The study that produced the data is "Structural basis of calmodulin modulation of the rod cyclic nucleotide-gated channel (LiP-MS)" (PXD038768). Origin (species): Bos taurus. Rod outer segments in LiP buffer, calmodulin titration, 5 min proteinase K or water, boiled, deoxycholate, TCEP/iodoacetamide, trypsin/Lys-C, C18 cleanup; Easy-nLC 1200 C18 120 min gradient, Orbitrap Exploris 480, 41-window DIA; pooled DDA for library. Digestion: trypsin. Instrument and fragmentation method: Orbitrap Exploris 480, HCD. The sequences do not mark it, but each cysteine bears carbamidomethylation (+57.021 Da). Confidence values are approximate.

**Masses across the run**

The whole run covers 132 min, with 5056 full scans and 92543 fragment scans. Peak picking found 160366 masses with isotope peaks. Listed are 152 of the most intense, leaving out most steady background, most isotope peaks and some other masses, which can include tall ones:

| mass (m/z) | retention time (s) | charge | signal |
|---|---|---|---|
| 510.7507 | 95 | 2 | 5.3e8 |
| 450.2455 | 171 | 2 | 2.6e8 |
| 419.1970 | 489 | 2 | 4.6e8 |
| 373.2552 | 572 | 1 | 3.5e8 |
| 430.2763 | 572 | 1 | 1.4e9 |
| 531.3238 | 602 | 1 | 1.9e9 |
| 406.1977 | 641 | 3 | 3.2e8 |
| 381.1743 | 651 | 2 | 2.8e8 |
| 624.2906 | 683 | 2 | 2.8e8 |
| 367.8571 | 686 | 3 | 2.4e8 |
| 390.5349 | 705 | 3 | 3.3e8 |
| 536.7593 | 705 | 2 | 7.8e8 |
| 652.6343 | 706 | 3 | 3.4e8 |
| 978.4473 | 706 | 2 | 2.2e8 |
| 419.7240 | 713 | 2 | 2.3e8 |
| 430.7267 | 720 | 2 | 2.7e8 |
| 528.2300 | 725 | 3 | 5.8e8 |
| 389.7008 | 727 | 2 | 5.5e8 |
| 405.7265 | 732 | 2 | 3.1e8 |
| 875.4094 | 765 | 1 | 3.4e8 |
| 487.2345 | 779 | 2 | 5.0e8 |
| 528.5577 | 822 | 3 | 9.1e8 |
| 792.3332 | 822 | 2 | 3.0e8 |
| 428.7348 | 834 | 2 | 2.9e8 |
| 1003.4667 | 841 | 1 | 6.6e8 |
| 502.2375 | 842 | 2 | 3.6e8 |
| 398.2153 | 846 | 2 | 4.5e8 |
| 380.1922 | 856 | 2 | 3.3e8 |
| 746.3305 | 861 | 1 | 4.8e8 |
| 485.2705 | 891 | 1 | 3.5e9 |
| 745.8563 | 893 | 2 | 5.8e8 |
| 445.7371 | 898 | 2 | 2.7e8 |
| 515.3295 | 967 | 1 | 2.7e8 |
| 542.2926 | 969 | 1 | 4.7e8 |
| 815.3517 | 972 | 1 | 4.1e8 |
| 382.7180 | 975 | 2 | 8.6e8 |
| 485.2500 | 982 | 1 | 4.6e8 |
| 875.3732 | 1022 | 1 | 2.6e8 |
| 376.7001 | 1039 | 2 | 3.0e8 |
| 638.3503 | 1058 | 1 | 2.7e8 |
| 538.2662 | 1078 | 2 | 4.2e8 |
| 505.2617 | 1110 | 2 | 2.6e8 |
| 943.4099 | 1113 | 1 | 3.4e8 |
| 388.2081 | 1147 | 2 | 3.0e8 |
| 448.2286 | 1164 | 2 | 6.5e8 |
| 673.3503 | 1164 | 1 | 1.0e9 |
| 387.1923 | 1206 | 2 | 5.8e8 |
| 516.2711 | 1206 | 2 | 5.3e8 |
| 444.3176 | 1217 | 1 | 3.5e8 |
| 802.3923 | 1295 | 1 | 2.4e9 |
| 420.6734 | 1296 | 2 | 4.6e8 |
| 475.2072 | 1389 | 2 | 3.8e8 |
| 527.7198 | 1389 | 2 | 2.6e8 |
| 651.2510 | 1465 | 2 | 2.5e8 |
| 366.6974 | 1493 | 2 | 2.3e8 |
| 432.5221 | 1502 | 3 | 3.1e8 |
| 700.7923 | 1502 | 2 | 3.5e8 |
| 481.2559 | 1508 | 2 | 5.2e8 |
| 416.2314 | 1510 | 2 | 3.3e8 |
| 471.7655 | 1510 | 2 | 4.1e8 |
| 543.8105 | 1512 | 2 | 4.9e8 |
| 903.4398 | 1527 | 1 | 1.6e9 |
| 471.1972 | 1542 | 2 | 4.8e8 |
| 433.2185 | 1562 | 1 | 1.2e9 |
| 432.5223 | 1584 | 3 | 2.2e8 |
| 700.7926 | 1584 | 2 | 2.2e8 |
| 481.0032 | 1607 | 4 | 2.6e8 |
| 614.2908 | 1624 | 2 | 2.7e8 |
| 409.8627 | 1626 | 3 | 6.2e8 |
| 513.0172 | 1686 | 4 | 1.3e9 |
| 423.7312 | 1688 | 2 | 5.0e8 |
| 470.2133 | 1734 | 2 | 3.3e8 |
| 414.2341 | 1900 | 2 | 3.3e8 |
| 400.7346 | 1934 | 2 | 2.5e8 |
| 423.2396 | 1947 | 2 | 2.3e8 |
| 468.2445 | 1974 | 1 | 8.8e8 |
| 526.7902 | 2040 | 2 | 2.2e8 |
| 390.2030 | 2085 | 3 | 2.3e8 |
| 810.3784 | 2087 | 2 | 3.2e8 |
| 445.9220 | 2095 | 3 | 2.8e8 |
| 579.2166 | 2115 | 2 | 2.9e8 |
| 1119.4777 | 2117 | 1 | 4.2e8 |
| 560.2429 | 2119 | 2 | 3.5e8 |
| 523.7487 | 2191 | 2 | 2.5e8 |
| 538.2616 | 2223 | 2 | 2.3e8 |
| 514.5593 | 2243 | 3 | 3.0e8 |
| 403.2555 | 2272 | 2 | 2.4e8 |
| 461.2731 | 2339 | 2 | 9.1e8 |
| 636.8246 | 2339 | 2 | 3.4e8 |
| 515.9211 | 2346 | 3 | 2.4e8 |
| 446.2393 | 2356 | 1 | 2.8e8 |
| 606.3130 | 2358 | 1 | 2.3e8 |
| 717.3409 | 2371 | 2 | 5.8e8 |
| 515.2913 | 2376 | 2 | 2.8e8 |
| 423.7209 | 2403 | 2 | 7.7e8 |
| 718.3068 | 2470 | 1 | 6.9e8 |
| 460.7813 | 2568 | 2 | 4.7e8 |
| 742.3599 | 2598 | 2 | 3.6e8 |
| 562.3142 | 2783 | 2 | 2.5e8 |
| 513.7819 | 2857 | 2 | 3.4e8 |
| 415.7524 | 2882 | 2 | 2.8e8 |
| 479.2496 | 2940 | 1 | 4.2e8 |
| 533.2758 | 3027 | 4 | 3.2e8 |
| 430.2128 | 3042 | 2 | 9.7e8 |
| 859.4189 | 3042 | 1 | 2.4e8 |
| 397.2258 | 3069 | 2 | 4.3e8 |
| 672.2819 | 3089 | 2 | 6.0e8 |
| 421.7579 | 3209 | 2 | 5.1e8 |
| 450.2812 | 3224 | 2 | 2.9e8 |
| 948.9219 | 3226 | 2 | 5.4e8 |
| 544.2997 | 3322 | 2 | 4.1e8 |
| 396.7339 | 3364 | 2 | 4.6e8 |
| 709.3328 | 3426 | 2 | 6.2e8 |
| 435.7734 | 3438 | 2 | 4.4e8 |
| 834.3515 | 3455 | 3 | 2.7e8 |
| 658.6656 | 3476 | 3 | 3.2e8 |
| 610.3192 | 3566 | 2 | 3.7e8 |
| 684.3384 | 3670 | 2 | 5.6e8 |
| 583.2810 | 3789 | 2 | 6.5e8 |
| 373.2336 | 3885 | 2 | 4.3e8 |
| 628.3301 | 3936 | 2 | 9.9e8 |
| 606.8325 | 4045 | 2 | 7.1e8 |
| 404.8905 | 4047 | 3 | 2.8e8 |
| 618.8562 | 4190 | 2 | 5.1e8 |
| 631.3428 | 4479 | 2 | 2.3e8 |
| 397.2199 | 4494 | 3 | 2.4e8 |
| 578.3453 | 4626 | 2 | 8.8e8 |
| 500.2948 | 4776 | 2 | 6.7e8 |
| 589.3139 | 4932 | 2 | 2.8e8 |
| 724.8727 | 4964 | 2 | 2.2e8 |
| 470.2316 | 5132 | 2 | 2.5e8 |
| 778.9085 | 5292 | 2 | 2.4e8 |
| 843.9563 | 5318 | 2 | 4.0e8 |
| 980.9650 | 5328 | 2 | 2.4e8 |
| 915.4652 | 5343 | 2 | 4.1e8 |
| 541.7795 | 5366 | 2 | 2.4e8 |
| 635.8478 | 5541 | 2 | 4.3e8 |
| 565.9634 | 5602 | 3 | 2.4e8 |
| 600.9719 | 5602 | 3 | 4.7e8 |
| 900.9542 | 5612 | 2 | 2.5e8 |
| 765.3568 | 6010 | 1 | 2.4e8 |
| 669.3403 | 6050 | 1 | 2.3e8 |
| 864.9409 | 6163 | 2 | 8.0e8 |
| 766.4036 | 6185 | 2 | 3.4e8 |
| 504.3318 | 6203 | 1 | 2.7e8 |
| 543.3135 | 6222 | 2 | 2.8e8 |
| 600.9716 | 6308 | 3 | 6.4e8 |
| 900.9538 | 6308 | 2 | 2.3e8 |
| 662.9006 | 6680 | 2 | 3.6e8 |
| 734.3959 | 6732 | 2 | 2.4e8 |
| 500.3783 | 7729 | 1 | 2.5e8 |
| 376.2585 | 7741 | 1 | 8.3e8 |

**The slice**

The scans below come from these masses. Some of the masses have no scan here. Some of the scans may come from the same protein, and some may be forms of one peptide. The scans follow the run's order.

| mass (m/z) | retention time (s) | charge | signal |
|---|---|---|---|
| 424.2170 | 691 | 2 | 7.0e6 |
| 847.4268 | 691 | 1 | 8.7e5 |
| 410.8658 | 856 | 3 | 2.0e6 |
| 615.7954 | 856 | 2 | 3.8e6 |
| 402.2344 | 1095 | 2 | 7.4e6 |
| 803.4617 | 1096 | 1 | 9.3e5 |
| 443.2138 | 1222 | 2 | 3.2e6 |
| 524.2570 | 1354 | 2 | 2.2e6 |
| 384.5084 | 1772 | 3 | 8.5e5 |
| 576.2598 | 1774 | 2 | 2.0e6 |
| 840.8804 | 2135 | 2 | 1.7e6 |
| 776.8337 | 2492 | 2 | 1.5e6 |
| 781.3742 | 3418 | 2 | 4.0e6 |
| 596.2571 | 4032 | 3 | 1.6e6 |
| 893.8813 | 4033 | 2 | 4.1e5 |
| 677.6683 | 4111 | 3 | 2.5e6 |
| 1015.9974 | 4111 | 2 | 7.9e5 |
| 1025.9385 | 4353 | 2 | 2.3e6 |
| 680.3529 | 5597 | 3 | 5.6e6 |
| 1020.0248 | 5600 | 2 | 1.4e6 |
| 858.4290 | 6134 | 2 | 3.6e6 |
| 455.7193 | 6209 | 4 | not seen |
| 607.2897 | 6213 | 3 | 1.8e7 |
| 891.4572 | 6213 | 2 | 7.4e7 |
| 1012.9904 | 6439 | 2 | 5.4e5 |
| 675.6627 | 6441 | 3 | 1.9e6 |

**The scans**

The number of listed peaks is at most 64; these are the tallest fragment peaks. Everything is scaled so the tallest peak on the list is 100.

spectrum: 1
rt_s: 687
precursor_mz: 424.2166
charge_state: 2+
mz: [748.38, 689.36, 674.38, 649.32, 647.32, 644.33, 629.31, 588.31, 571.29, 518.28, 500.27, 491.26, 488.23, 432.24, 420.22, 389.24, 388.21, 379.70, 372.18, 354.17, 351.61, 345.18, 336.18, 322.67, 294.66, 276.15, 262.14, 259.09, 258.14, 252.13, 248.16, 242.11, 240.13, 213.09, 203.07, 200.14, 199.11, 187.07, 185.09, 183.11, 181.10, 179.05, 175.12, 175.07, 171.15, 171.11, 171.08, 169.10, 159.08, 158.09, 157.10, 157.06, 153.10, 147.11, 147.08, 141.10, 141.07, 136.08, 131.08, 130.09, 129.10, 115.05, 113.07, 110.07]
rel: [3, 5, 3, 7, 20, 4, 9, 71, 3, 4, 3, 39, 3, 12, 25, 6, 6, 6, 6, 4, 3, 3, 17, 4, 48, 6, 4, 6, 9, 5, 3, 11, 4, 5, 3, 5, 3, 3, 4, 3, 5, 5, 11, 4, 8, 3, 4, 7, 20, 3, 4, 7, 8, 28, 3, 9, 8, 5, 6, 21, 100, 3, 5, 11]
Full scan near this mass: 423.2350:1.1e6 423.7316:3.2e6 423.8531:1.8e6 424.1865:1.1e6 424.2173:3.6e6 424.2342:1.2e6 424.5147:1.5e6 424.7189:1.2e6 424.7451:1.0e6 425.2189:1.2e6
What each peak is:
175.12,y1
420.22,y4
491.26,y5
588.31,y6
294.66,y6(2+)
689.36,y7
345.18,y7(2+)
159.08,b2
158.09,y1-17
571.29,y6-17
336.18,y7-18(2+)
141.07,b2-18
242.11,b3-18
131.08,a2
141.10,int. PA-28
169.10,int. PA
171.11,int. TP-28
181.10,int. TP-18
199.11,int. TP
Best match: ASTPAGSTR - firm
Protein: DPYSL3 protein (DPYSL3, A7MBI5)

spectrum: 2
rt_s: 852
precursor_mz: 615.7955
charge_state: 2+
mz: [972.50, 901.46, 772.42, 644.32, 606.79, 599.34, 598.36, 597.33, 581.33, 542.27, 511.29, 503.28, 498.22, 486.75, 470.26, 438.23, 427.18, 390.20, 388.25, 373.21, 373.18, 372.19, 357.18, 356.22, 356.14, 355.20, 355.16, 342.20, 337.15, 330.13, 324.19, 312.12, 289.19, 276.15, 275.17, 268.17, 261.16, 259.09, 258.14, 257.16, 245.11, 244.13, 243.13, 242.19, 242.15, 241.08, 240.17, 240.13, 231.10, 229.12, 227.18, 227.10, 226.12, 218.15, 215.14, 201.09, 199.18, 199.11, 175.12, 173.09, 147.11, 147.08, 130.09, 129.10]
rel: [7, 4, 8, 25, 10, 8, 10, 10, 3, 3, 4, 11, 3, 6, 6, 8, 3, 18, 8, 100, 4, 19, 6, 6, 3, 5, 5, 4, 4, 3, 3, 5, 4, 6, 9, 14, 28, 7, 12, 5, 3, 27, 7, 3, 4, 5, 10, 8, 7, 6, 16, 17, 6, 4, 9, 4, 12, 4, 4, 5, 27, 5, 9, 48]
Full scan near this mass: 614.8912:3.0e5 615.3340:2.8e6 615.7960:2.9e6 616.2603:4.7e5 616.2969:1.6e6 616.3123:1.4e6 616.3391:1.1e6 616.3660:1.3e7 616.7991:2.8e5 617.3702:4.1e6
What each peak is:
147.11,y1
218.15,y2
289.19,y3
644.32,y6
772.42,y7
901.46,y8
972.50,y9
486.75,y9(2+)
259.09,b2
330.13,b3
129.10,y1-18
130.09,y1-17
542.27,y10-18(2+)
241.08,b2-18
312.12,b3-18
498.22,b9-18(2+)
231.10,a2
606.79,precursor-18(2+)
355.20,int. EKP
356.14,int. PEE
427.18,int. PEEA
Best match: EEAEKPEEAAK - firm
Protein: Glucosidase 2 subunit beta (PRKCSH, Q28034)

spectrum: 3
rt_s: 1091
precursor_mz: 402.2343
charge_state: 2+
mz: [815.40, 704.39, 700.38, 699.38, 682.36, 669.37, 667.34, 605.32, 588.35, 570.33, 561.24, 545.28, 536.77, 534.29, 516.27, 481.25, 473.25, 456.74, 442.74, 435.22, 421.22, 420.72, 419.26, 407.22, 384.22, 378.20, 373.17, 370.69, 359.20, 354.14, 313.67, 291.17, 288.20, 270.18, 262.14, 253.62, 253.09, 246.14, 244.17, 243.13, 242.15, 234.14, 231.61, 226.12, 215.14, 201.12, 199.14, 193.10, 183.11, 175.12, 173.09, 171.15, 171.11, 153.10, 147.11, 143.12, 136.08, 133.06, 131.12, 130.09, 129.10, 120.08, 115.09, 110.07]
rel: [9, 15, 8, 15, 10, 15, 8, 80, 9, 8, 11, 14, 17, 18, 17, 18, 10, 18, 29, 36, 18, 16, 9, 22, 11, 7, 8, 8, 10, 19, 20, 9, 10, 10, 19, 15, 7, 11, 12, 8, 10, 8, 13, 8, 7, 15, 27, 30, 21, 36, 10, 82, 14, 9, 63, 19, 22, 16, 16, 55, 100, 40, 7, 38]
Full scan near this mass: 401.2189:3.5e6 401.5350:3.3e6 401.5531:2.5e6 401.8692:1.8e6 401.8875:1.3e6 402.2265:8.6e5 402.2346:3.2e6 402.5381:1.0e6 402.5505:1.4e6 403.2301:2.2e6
What each peak is:
147.11,y1
234.14,y2
291.17,y3
378.20,y4
435.22,y5
534.29,y6
605.32,y7
704.39,y8
199.14,b2
270.18,b3
570.33,b7
129.10,y1-18
130.09,y1-17
516.27,y6-18
171.15,a2
Best match: VVAVGSGSK - firm
Protein: 10 kDa heat shock protein, mitochondrial (HSPE1, P61603)

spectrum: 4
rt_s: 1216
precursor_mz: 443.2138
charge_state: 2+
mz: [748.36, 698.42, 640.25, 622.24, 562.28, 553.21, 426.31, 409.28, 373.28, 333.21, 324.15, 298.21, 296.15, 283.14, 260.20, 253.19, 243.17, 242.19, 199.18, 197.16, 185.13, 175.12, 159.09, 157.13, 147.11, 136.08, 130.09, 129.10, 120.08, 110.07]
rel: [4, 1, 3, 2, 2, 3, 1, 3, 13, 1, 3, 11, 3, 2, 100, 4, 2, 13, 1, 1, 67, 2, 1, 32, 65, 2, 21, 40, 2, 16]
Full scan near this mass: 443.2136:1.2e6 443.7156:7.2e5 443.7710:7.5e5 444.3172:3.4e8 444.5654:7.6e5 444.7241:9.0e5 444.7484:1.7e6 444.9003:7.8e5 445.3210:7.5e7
What each peak is:
147.11,y1
333.21,y3
562.28,y5
748.36,y6
324.15,b2
553.21,b4
640.25,b5
129.10,y1-18
130.09,y1-17
622.24,b5-18
296.15,a2
110.07,imm. H
159.09,imm. W
Best match: HWNDSVK - firm
Protein: DPYSL3 protein (DPYSL3, A7MBI5)

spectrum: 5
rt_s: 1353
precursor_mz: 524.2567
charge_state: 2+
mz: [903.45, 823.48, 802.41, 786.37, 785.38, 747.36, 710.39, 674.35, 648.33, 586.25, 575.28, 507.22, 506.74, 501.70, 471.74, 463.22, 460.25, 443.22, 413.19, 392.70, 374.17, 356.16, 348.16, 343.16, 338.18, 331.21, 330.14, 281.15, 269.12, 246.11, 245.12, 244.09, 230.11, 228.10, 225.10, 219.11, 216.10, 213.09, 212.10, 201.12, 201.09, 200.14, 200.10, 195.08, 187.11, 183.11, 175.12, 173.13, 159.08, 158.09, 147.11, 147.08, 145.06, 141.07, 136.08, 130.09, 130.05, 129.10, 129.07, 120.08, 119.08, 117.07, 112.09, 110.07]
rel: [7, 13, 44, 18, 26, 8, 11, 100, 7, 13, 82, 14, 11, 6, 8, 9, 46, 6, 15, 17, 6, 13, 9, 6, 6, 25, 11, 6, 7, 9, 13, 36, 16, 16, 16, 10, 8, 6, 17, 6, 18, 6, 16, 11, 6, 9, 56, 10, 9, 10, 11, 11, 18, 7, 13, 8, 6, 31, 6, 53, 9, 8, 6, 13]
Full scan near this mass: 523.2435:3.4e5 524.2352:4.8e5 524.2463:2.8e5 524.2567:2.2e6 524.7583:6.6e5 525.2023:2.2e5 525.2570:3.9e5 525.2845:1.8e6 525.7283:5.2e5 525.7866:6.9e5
What each peak is:
175.12,y1
331.21,y3
460.25,y4
575.28,y5
674.35,y6
802.41,y7
903.45,y8
145.06,b2
246.11,b3
374.17,b4
158.09,y1-17
443.22,y4-17
785.38,y7-17
392.70,y7-18(2+)
471.74,y9-18(2+)
228.10,b3-18
356.16,b4-18
117.07,a2
141.07,int. GT-18
159.08,int. GT
212.10,int. TQ-18
230.11,int. TQ
343.16,int. QVD
112.09,imm. R-17
Best match: SGTQVDEGVR - firm
Protein: DPYSL3 protein (DPYSL3, A7MBI5)

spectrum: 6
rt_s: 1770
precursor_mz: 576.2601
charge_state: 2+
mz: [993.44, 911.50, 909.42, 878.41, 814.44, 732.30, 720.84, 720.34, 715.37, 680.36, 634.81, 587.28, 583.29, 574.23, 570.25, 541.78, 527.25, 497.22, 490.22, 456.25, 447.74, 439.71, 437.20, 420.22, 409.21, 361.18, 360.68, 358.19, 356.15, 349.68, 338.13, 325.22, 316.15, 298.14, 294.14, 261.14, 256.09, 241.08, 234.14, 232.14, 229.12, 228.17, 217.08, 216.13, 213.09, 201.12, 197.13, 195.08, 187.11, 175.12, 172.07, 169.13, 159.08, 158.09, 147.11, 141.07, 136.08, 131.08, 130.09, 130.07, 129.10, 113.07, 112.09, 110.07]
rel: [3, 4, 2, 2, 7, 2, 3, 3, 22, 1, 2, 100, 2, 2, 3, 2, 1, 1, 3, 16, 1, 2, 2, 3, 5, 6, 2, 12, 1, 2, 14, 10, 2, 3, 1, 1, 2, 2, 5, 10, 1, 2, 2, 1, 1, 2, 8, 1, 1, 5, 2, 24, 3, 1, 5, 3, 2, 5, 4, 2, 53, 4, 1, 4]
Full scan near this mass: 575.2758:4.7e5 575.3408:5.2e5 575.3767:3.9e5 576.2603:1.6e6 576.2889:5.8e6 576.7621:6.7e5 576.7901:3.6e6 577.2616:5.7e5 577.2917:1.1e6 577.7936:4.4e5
What each peak is:
147.11,y1
234.14,y2
420.22,y3
583.29,y4
720.34,y5
360.68,y5(2+)
878.41,y7
439.71,y7(2+)
993.44,y8
497.22,y8(2+)
159.08,b2
732.30,b7
129.10,y1-18
130.09,y1-17
216.13,y2-18
141.07,b2-18
256.09,b3-18
131.08,a2
110.07,imm. H
136.08,imm. Y
Best match: GTDGTHYWSK - good
Protein: DPYSL3 protein (DPYSL3, A7MBI5)

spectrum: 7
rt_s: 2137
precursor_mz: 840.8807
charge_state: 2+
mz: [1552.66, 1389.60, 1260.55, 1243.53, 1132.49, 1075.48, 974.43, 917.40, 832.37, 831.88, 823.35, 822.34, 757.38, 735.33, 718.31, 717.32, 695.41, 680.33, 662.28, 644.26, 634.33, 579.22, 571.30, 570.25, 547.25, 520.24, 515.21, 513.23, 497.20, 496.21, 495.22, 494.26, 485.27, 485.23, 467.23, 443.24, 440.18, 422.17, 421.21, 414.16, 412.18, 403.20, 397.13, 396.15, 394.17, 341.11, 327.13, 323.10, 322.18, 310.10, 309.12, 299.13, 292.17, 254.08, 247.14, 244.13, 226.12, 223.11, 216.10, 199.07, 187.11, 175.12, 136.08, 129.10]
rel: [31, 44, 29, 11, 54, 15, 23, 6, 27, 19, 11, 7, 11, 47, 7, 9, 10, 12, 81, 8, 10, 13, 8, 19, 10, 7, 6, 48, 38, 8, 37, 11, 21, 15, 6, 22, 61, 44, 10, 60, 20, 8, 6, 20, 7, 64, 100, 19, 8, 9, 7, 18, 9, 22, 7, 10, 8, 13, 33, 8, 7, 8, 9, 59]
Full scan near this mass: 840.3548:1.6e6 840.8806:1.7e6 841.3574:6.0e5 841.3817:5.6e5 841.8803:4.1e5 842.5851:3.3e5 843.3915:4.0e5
What each peak is:
175.12,y1
443.24,y4
757.38,y6
917.40,y7
974.43,y8
1075.48,y9
1132.49,y10
1260.55,y11
1389.60,y12
1552.66,y13
292.17,b2
421.21,b3
1243.53,y11-17
403.20,b3-18
831.88,precursor-18(2+)
832.37,precursor-17(2+)
216.10,int. GTG
136.08,imm. Y
Best match: KYEQGTGCWQGPNR - firm
Protein: Glucosidase 2 subunit beta (PRKCSH, Q28034)

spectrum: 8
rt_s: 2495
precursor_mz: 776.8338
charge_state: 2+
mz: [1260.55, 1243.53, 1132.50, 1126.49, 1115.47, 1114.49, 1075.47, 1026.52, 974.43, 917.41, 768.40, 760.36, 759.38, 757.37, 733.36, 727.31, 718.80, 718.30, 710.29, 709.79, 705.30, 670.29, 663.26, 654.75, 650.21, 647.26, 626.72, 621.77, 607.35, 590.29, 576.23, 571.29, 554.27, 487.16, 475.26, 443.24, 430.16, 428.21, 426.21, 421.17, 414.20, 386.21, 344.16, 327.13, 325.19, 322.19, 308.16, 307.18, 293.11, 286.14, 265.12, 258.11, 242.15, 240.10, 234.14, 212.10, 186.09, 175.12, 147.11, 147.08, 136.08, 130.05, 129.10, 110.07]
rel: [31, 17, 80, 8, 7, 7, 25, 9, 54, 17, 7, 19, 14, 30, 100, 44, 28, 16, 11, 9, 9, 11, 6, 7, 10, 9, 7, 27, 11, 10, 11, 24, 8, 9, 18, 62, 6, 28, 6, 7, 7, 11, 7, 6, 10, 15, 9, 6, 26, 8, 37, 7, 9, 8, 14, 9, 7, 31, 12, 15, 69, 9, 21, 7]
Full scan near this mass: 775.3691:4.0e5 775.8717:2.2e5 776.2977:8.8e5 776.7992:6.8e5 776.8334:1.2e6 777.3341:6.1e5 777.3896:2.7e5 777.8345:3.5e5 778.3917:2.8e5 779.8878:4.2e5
Against scan 7, the neutral mass is about 128.09 Da lighter. Recurring here: that scan's y1, y4, y6, y7, y8, y9, y10 and y11. Moved by the same mass: that scan's b3 to 293.11 (b2 here).
What each peak is:
175.12,y1
386.21,y3
443.24,y4
571.29,y5
757.37,y6
917.41,y7
974.43,y8
1075.47,y9
1132.50,y10
1260.55,y11
293.11,b2
421.17,b3
426.21,y4-17
554.27,y5-17
1114.49,y10-18
1115.47,y10-17
1243.53,y11-17
621.77,y11-18(2+)
265.12,a2
186.09,int. QG
212.10,int. PN
240.10,int. EQ-18
258.11,int. EQ
344.16,int. QGTG
136.08,imm. Y
Best match: YEQGTGCWQGPNR - firm
Protein: Glucosidase 2 subunit beta (PRKCSH, Q28034)

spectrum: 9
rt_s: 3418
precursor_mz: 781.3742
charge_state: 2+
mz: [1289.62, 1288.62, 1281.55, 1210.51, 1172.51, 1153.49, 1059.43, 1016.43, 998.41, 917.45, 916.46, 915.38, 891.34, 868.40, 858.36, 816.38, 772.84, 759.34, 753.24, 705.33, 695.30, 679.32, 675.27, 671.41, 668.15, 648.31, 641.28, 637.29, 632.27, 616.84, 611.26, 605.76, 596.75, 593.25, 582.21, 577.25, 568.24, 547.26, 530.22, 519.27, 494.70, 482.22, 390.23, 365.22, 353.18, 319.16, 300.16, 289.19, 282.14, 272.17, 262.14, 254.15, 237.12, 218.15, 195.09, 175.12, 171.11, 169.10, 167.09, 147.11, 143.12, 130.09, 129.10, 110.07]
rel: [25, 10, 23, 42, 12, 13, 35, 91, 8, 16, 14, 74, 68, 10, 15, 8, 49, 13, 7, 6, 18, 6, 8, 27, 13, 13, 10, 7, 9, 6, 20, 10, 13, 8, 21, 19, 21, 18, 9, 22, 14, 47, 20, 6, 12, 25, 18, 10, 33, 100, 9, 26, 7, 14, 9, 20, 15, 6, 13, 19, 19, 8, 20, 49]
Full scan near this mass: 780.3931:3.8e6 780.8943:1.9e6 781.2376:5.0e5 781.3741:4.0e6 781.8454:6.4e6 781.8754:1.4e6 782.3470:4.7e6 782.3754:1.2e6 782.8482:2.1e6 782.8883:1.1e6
What each peak is:
147.11,y1
218.15,y2
289.19,y3
390.23,y4
671.41,y7
675.27,b6
891.34,b8
1059.43,b10
1172.51,b11
129.10,y1-18
130.09,y1-17
611.26,b6-64
Best match: M[Oxidation]SESLE[Dehydrated]TDPAITAAK - speculative; alternatively M[Oxidation]SESLETD[Dehydrated]PAITAAK - speculative; alternatively M[Oxidation]SESLET[Dehydrated]DPAITAAK - speculative; alternatively M[Oxidation]SE[Dehydrated]SLETDPAITAAK - speculative
Protein: Ras-related protein Rab-3C (RAB3C, P10949), if the peptide is right

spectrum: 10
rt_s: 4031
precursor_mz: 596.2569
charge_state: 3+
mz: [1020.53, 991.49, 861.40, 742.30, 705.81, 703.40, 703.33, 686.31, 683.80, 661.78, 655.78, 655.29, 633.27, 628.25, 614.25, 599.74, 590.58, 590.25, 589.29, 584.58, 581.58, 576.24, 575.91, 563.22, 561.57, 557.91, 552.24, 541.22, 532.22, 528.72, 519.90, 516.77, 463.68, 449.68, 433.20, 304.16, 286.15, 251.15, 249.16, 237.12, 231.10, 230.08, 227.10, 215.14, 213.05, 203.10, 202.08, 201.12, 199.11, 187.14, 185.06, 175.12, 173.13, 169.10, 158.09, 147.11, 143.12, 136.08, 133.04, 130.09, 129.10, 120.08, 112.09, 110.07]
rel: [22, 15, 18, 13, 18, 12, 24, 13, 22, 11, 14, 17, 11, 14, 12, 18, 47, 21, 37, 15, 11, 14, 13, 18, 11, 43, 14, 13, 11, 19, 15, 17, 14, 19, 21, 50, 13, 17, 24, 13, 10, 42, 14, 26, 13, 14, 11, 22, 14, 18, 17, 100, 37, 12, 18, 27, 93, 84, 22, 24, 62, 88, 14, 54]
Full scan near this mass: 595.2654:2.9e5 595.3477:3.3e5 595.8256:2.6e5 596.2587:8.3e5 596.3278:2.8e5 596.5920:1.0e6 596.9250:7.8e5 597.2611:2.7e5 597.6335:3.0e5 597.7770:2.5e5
What each peak is:
175.12,y1
304.16,y2
433.20,y3
589.29,y5
703.33,y6
861.40,y8
563.22,y10(2+)
655.29,y12(2+)
705.81,y13(2+)
519.90,y14(3+)
557.91,y15(3+)
230.08,b2
158.09,y1-17
286.15,y2-18
686.31,y6-17
213.05,b2-17
202.08,a2
590.25,precursor-18(3+)
590.58,precursor-17(3+)
112.09,imm. R-17
120.08,imm. F
Best match: DNFTAIPEGTNGVEER plus a calcium ion in place of two protons (+37.947 Da), site not determined - good
Protein: DPYSL3 protein (DPYSL3, A7MBI5)

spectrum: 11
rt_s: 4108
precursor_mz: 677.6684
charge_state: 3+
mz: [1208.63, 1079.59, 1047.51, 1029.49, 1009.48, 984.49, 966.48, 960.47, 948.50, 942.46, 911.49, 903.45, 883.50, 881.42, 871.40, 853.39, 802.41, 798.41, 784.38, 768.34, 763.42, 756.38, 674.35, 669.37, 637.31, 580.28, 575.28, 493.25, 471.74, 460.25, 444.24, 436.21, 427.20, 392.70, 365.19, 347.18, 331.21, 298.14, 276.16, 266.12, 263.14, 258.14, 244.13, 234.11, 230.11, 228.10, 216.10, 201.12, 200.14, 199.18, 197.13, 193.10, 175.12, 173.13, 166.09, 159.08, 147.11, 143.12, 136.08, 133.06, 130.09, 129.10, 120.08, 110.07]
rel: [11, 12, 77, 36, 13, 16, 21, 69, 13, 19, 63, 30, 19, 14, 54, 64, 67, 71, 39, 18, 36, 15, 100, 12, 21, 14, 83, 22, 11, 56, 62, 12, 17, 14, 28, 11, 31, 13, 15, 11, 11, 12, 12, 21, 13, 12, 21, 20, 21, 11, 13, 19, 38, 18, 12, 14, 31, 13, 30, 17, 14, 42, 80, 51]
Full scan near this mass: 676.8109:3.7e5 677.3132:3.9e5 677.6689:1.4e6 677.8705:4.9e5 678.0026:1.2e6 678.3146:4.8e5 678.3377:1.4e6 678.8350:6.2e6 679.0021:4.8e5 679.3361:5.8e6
Relative to scan 5, this peptide measures about 983.48 Da heavier. The peaks in common include that scan's y1, y3, y4, y5, y6, y7 and y8.
What each peak is:
175.12,y1
331.21,y3
460.25,y4
575.28,y5
674.35,y6
802.41,y7
903.45,y8
960.47,y9
1047.51,y10
365.19,b3
493.25,b4
580.28,b5
637.31,b6
784.38,b7
871.40,b8
436.21,b8(2+)
984.49,b9
392.70,y7-18(2+)
942.46,y9-18
471.74,y9-18(2+)
1029.49,y10-18
347.18,b3-18
853.39,b8-18
427.20,b8-18(2+)
966.48,b9-18
200.14,a2
756.38,a7
159.08,int. GT
173.13,int. SL-28
201.12,int. SL
216.10,int. QS
230.11,int. TQ
258.14,int. LSG
266.12,int. HQ
110.07,imm. H
120.08,imm. F
Best match: NLHQSGFSLSGTQVDEGVR - firm
Protein: DPYSL3 protein (DPYSL3, A7MBI5)

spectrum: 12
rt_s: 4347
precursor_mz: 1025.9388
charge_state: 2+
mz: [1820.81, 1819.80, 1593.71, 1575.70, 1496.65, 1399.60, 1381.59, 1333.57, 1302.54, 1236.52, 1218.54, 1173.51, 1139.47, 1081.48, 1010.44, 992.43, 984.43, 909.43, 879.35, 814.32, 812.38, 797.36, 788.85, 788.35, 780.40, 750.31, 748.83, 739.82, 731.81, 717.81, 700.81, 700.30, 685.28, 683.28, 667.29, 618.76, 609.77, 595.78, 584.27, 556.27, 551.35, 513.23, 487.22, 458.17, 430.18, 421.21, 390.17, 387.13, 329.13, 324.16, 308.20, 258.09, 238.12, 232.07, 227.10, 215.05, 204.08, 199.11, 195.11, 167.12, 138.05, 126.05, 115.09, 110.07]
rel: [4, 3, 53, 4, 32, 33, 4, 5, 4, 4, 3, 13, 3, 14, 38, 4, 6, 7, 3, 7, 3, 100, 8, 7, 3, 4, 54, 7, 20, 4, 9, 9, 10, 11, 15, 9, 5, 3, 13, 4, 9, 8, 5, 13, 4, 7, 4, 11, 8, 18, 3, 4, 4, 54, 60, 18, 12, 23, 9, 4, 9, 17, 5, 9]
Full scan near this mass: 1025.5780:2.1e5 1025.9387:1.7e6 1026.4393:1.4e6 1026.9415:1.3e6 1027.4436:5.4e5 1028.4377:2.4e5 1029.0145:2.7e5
What each peak is:
513.23,y4
685.28,y6
814.32,y7
1010.44,y9
1173.51,y10
1302.54,y11
1399.60,y12
700.30,y12(2+)
1496.65,y13
748.83,y13(2+)
1593.71,y14
797.36,y14(2+)
1819.80,y16
232.07,b2
329.13,b3
458.17,b4
992.43,y9-18
1381.59,y12-18
739.82,y13-18(2+)
1575.70,y14-18
788.35,y14-18(2+)
204.08,a2
430.18,a4
167.12,int. PP-28
195.11,int. PP
199.11,int. PE-28
227.10,int. PE
258.09,int. CP
324.16,int. PEP
387.13,int. CPE
390.17,int. PEY
421.21,int. PEPP
487.22,int. PPEY
584.27,int. PPPEY
110.07,imm. H
700.81,y12(2+) isotope
788.85,y14-18(2+) isotope
1820.81,y16 isotope
Best match: ACPEPPPEYPVEGDHDEL - firm
Protein: Glucosidase 2 subunit beta (PRKCSH, Q28034)

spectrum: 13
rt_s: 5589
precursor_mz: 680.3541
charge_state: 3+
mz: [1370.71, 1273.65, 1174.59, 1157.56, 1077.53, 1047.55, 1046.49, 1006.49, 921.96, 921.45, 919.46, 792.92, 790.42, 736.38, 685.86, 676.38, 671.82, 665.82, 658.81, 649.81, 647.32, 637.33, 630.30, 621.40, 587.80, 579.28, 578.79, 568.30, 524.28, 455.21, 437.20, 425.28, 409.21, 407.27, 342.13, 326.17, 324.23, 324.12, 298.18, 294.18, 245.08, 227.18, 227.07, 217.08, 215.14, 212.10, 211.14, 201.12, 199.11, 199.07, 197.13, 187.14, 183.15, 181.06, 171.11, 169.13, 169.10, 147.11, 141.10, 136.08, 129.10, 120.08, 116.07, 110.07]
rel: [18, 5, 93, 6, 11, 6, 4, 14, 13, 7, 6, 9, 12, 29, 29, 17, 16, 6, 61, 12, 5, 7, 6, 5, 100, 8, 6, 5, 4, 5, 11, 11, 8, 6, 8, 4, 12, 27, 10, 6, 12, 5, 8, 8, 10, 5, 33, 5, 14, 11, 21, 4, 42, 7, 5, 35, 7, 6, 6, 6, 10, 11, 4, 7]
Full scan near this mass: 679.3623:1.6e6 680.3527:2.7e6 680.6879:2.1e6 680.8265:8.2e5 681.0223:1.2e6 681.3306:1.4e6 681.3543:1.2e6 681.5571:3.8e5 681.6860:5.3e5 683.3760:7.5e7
What each peak is:
147.11,y1
676.38,y5
790.42,y6
919.46,y7
1006.49,y8
1077.53,y9
1174.59,y10
587.80,y10(2+)
1273.65,y11
637.33,y11(2+)
1370.71,y12
685.86,y12(2+)
736.38,y13(2+)
792.92,y14(2+)
245.08,b2
342.13,b3
455.21,b4
568.30,b5
129.10,y1-18
1157.56,y10-17
578.79,y10-18(2+)
579.28,y10-17(2+)
227.07,b2-18
324.12,b3-18
437.20,b4-18
217.08,a2
141.10,int. PA-28
169.10,int. PA
169.13,int. PV-28
171.11,int. TP-28
183.15,int. PL-28
187.14,int. LT-28
197.13,int. PV
199.11,int. TP
211.14,int. PL
212.10,int. NP
215.14,int. LT
227.18,int. LL
294.18,int. PVP
298.18,int. TPV
324.23,int. PLL
326.17,int. DPL
425.28,int. PLLT
621.40,int. PLLTPV
120.08,imm. F
Best match: EDPLLTPVPASENPFREK - firm
Protein: Guanine nucleotide-binding protein G(I)/G(S)/G(O) subunit gamma-2 (GNG2, P63212)

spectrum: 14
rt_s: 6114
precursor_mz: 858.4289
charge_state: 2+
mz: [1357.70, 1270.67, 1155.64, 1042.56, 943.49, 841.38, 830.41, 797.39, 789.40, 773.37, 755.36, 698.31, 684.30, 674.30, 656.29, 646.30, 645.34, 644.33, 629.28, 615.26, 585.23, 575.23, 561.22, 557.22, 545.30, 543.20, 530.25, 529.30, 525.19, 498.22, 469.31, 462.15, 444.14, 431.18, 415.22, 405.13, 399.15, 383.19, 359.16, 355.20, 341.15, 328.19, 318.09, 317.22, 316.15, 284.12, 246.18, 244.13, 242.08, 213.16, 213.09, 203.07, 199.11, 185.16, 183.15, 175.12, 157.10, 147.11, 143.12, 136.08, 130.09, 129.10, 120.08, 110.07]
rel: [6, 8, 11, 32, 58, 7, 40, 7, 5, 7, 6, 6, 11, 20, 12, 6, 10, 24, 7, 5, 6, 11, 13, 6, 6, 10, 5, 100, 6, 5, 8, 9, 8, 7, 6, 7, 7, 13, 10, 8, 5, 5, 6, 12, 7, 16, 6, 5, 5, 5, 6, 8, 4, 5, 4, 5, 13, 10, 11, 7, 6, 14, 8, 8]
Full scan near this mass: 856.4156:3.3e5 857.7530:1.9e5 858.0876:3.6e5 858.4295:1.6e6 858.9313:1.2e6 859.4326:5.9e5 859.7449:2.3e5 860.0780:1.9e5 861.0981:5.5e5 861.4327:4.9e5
What each peak is:
147.11,y1
246.18,y2
317.22,y3
529.30,y5
644.33,y6
830.41,y7
943.49,y8
1042.56,y9
1155.64,y10
1270.67,y11
1357.70,y12
157.10,b2
244.13,b3
359.16,b4
561.22,b6
674.30,b7
773.37,b8
130.09,y1-17
415.22,y4-17
341.15,b4-18
543.20,b6-18
656.29,b7-18
755.36,b8-18
129.10,a2
185.16,int. LV-28
203.07,int. SD
213.09,int. DP
213.16,int. LV
284.12,int. PDA
316.15,int. SDL
318.09,int. DSD
328.19,int. DLV
383.19,int. PDAV
399.15,int. DPDA
405.13,int. SDSD
431.18,int. DSDL
Best match: VGSDSDLVIWDPDAVK - firm
Protein: DPYSL3 protein (DPYSL3, A7MBI5)

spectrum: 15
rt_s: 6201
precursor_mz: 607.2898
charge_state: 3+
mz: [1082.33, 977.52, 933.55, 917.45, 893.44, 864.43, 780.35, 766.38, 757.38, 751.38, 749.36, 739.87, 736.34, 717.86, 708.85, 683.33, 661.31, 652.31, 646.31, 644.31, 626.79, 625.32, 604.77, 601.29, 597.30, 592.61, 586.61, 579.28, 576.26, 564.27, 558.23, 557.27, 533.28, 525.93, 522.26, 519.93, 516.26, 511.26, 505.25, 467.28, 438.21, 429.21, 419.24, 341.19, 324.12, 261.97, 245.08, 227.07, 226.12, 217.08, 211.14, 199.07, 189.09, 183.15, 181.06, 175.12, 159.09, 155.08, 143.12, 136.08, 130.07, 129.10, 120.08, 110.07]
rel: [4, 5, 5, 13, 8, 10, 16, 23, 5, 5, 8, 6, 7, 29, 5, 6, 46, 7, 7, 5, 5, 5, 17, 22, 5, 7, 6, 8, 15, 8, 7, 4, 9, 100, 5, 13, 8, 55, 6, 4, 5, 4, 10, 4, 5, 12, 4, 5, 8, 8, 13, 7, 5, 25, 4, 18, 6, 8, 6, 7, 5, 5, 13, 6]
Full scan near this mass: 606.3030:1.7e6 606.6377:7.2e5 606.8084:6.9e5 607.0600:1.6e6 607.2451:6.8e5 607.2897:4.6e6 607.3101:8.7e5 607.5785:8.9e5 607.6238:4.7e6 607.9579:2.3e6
What each peak is: none
Best match: unknown

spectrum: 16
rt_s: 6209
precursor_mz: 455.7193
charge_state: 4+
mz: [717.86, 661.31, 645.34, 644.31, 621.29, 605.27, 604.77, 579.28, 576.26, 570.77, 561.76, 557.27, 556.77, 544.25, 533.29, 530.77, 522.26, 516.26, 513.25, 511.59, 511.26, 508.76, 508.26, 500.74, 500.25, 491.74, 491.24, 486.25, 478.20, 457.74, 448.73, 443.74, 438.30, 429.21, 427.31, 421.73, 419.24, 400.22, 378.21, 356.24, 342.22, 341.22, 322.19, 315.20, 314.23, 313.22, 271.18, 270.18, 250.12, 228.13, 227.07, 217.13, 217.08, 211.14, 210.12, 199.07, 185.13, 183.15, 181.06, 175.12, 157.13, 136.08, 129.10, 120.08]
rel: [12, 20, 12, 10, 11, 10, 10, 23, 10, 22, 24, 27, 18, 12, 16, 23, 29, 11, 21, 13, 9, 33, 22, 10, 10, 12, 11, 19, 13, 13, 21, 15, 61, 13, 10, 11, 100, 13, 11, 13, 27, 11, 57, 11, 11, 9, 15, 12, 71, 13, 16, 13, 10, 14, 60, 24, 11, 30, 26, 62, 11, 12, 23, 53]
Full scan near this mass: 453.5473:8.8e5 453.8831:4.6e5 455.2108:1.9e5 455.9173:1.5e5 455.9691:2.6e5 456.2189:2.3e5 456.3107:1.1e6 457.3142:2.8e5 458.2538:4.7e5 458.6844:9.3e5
What each peak is:
175.12,y1
322.19,y2
419.24,y3
210.12,y3(2+)
533.29,y4
478.20,y8(2+)
576.26,y10(2+)
516.26,y4-17
227.07,b2-18
217.08,a2
120.08,imm. F
Best match: EDPLLTPVPASENPFR with a calcium ion in place of two protons (+37.947 Da) (unlocalised) - tentative
Protein: Guanine nucleotide-binding protein G(I)/G(S)/G(O) subunit gamma-2 (GNG2, P63212), if the peptide is right

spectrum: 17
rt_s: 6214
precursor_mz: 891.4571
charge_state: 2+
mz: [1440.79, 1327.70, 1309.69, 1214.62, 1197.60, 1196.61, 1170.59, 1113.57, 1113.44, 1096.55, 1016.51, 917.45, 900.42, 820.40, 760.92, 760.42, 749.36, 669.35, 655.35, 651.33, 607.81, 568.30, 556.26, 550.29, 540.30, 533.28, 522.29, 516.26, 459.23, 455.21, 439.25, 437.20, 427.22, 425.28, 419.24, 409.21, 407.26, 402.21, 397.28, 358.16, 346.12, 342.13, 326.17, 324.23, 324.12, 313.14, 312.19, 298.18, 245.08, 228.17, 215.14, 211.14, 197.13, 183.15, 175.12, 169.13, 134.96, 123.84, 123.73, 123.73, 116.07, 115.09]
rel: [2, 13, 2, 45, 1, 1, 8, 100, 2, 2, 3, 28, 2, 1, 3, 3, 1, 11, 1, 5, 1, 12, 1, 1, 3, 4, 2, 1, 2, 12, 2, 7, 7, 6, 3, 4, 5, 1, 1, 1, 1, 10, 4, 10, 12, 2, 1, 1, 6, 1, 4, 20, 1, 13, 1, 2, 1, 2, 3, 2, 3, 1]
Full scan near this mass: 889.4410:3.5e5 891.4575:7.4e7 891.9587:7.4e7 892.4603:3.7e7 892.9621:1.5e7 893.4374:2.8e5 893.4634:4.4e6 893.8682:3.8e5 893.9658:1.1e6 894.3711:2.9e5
Against scan 13, this peptide measures about 257.14 Da lighter. Recurring here: that scan's b2, b3, b4 and b5. Moved by the same mass: that scan's y5 to 419.24 (y3 here), y6 to 533.28 (y4 here), y8 to 749.36 (y6 here), y9 to 820.40 (y7 here), y10 to 917.45 (y8 here).
What each peak is:
175.12,y1
419.24,y3
533.28,y4
749.36,y6
820.40,y7
917.45,y8
459.23,y8(2+)
1016.51,y9
1113.57,y10
1214.62,y11
607.81,y11(2+)
1327.70,y12
1440.79,y13
245.08,b2
342.13,b3
455.21,b4
568.30,b5
669.35,b6
402.21,y3-17
516.26,y4-17
900.42,y8-17
1096.55,y10-17
1196.61,y11-18
1197.60,y11-17
1309.69,y12-18
655.35,y12-18(2+)
760.42,y14-18(2+)
324.12,b3-18
437.20,b4-18
550.29,b5-18
651.33,b6-18
427.22,a4
540.30,a5
169.13,int. PV-28
183.15,int. PL-28
197.13,int. PV
211.14,int. PL
215.14,int. LT
298.18,int. TPV
312.19,int. LTP
324.23,int. PLL
326.17,int. DPL
425.28,int. PLLT
439.25,int. DPLL
760.92,y14-18(2+) isotope
Best match: EDPLLTPVPASENPFR - firm
Protein: Guanine nucleotide-binding protein G(I)/G(S)/G(O) subunit gamma-2 (GNG2, P63212)

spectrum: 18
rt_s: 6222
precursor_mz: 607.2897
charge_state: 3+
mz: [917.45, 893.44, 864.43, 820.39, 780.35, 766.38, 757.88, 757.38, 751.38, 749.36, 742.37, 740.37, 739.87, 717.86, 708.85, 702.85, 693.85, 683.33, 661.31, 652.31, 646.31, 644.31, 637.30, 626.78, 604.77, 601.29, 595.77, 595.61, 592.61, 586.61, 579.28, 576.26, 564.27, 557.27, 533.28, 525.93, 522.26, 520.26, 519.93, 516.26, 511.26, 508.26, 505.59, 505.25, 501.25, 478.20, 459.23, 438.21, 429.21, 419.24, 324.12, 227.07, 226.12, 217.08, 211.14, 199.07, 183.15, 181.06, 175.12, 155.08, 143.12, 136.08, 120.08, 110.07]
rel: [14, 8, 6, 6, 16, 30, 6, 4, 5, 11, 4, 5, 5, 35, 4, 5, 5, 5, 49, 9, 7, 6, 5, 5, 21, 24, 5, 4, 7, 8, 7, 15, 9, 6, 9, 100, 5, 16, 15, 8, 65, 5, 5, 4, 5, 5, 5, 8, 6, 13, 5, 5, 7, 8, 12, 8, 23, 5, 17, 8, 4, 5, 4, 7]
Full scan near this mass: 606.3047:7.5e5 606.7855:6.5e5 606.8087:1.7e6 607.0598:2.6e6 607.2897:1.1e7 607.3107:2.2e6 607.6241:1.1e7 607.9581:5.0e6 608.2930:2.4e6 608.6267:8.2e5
What each peak is: none
Best match: no confident match

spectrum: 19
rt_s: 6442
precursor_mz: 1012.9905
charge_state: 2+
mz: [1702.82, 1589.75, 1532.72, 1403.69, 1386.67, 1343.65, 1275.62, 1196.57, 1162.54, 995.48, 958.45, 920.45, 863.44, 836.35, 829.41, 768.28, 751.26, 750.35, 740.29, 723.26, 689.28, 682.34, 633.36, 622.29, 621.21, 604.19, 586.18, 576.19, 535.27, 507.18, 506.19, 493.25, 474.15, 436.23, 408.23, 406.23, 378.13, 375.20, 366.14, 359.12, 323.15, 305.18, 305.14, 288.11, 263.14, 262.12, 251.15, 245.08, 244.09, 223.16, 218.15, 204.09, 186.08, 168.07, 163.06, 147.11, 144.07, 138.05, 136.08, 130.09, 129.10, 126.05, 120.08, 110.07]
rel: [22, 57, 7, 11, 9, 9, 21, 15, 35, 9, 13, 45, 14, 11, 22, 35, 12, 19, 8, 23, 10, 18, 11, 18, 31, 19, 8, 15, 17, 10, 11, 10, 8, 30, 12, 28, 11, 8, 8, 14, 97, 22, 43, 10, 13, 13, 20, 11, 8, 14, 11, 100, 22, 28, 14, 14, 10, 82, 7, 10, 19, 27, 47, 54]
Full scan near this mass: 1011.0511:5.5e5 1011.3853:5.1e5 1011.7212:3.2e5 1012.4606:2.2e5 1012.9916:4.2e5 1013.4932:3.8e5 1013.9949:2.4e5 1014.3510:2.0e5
What each peak is:
147.11,y1
218.15,y2
305.18,y3
406.23,y4
535.27,y5
682.34,y6
829.41,y7
958.45,y8
1162.54,y10
1275.62,y11
1403.69,y12
1532.72,y13
1589.75,y14
1702.82,y15
323.15,b3
436.23,b4
493.25,b5
622.29,b6
750.35,b7
863.44,b8
920.45,b9
1196.57,b11
1343.65,b12
129.10,y1-18
130.09,y1-17
1386.67,y12-17
305.14,b3-18
408.23,a4
223.16,int. HL-28
251.15,int. HL
110.07,imm. H
120.08,imm. F
Best match: GQHLGEQLGFEFFETSAK - firm
Protein: Ras-related protein Rab-3C (RAB3C, P10949)

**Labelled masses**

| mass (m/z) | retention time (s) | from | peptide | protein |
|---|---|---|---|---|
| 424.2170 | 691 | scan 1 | ASTPAGSTR | DPYSL3 |
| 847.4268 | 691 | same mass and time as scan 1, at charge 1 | ASTPAGSTR | DPYSL3 |
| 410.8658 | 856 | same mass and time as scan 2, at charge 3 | EEAEKPEEAAK | PRKCSH |
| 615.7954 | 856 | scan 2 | EEAEKPEEAAK | PRKCSH |
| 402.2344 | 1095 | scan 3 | VVAVGSGSK | HSPE1 |
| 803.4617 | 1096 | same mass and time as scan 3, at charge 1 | VVAVGSGSK | HSPE1 |
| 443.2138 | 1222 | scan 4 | HWNDSVK | DPYSL3 |
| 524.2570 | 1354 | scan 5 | SGTQVDEGVR | DPYSL3 |
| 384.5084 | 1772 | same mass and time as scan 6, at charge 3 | GTDGTHYWSK | DPYSL3 |
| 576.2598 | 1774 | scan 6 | GTDGTHYWSK | DPYSL3 |
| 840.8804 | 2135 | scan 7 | KYEQGTGCWQGPNR | PRKCSH |
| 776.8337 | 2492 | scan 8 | YEQGTGCWQGPNR | PRKCSH |
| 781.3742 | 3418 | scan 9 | M[Oxidation]SESLE[Dehydrated]TDPAITAAK (only a guess) | RAB3C, if the peptide is right |
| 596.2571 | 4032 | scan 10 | DNFTAIPEGTNGVEER plus a calcium ion in place of two protons (+37.947 Da), site not determined | DPYSL3 |
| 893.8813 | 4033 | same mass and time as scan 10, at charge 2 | DNFTAIPEGTNGVEER + a calcium ion in place of two protons (+37.947 Da) (site open) | DPYSL3 |
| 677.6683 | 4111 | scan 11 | NLHQSGFSLSGTQVDEGVR | DPYSL3 |
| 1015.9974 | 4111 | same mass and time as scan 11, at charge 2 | NLHQSGFSLSGTQVDEGVR | DPYSL3 |
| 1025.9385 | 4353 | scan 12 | ACPEPPPEYPVEGDHDEL | PRKCSH |
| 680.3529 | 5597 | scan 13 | EDPLLTPVPASENPFREK | GNG2 |
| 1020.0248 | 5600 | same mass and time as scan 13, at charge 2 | EDPLLTPVPASENPFREK | GNG2 |
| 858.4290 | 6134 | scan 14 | VGSDSDLVIWDPDAVK | DPYSL3 |
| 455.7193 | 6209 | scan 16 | EDPLLTPVPASENPFR with a calcium ion in place of two protons (+37.947 Da) (unlocalised) (only a guess) | GNG2, if the peptide is right |
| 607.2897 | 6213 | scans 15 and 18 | unknown | - |
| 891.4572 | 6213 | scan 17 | EDPLLTPVPASENPFR | GNG2 |
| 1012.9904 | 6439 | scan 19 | GQHLGEQLGFEFFETSAK | RAB3C |
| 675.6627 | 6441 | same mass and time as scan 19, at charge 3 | GQHLGEQLGFEFFETSAK | RAB3C |

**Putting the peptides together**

- Scans 1, 4, 5, 6, 10, 11 and 14: 7 peptides of DPYSL3 protein (DPYSL3, A7MBI5). These scans cover residues 257-263, 398-407, 460-475, 517-532, 626-634 and 646-664 of its 684 residues.
- Scans 2, 7, 8 and 12: 4 peptides of Glucosidase 2 subunit beta (PRKCSH, Q28034). These scans cover residues 180-190, 469-482 and 516-533 of its 533 residues.
- Scans 13 and 17: 2 peptides of Guanine nucleotide-binding protein G(I)/G(S)/G(O) subunit gamma-2 (GNG2, P63212). These scans cover residues 47-64 of its 71 residues. Scan 16 may belong here too.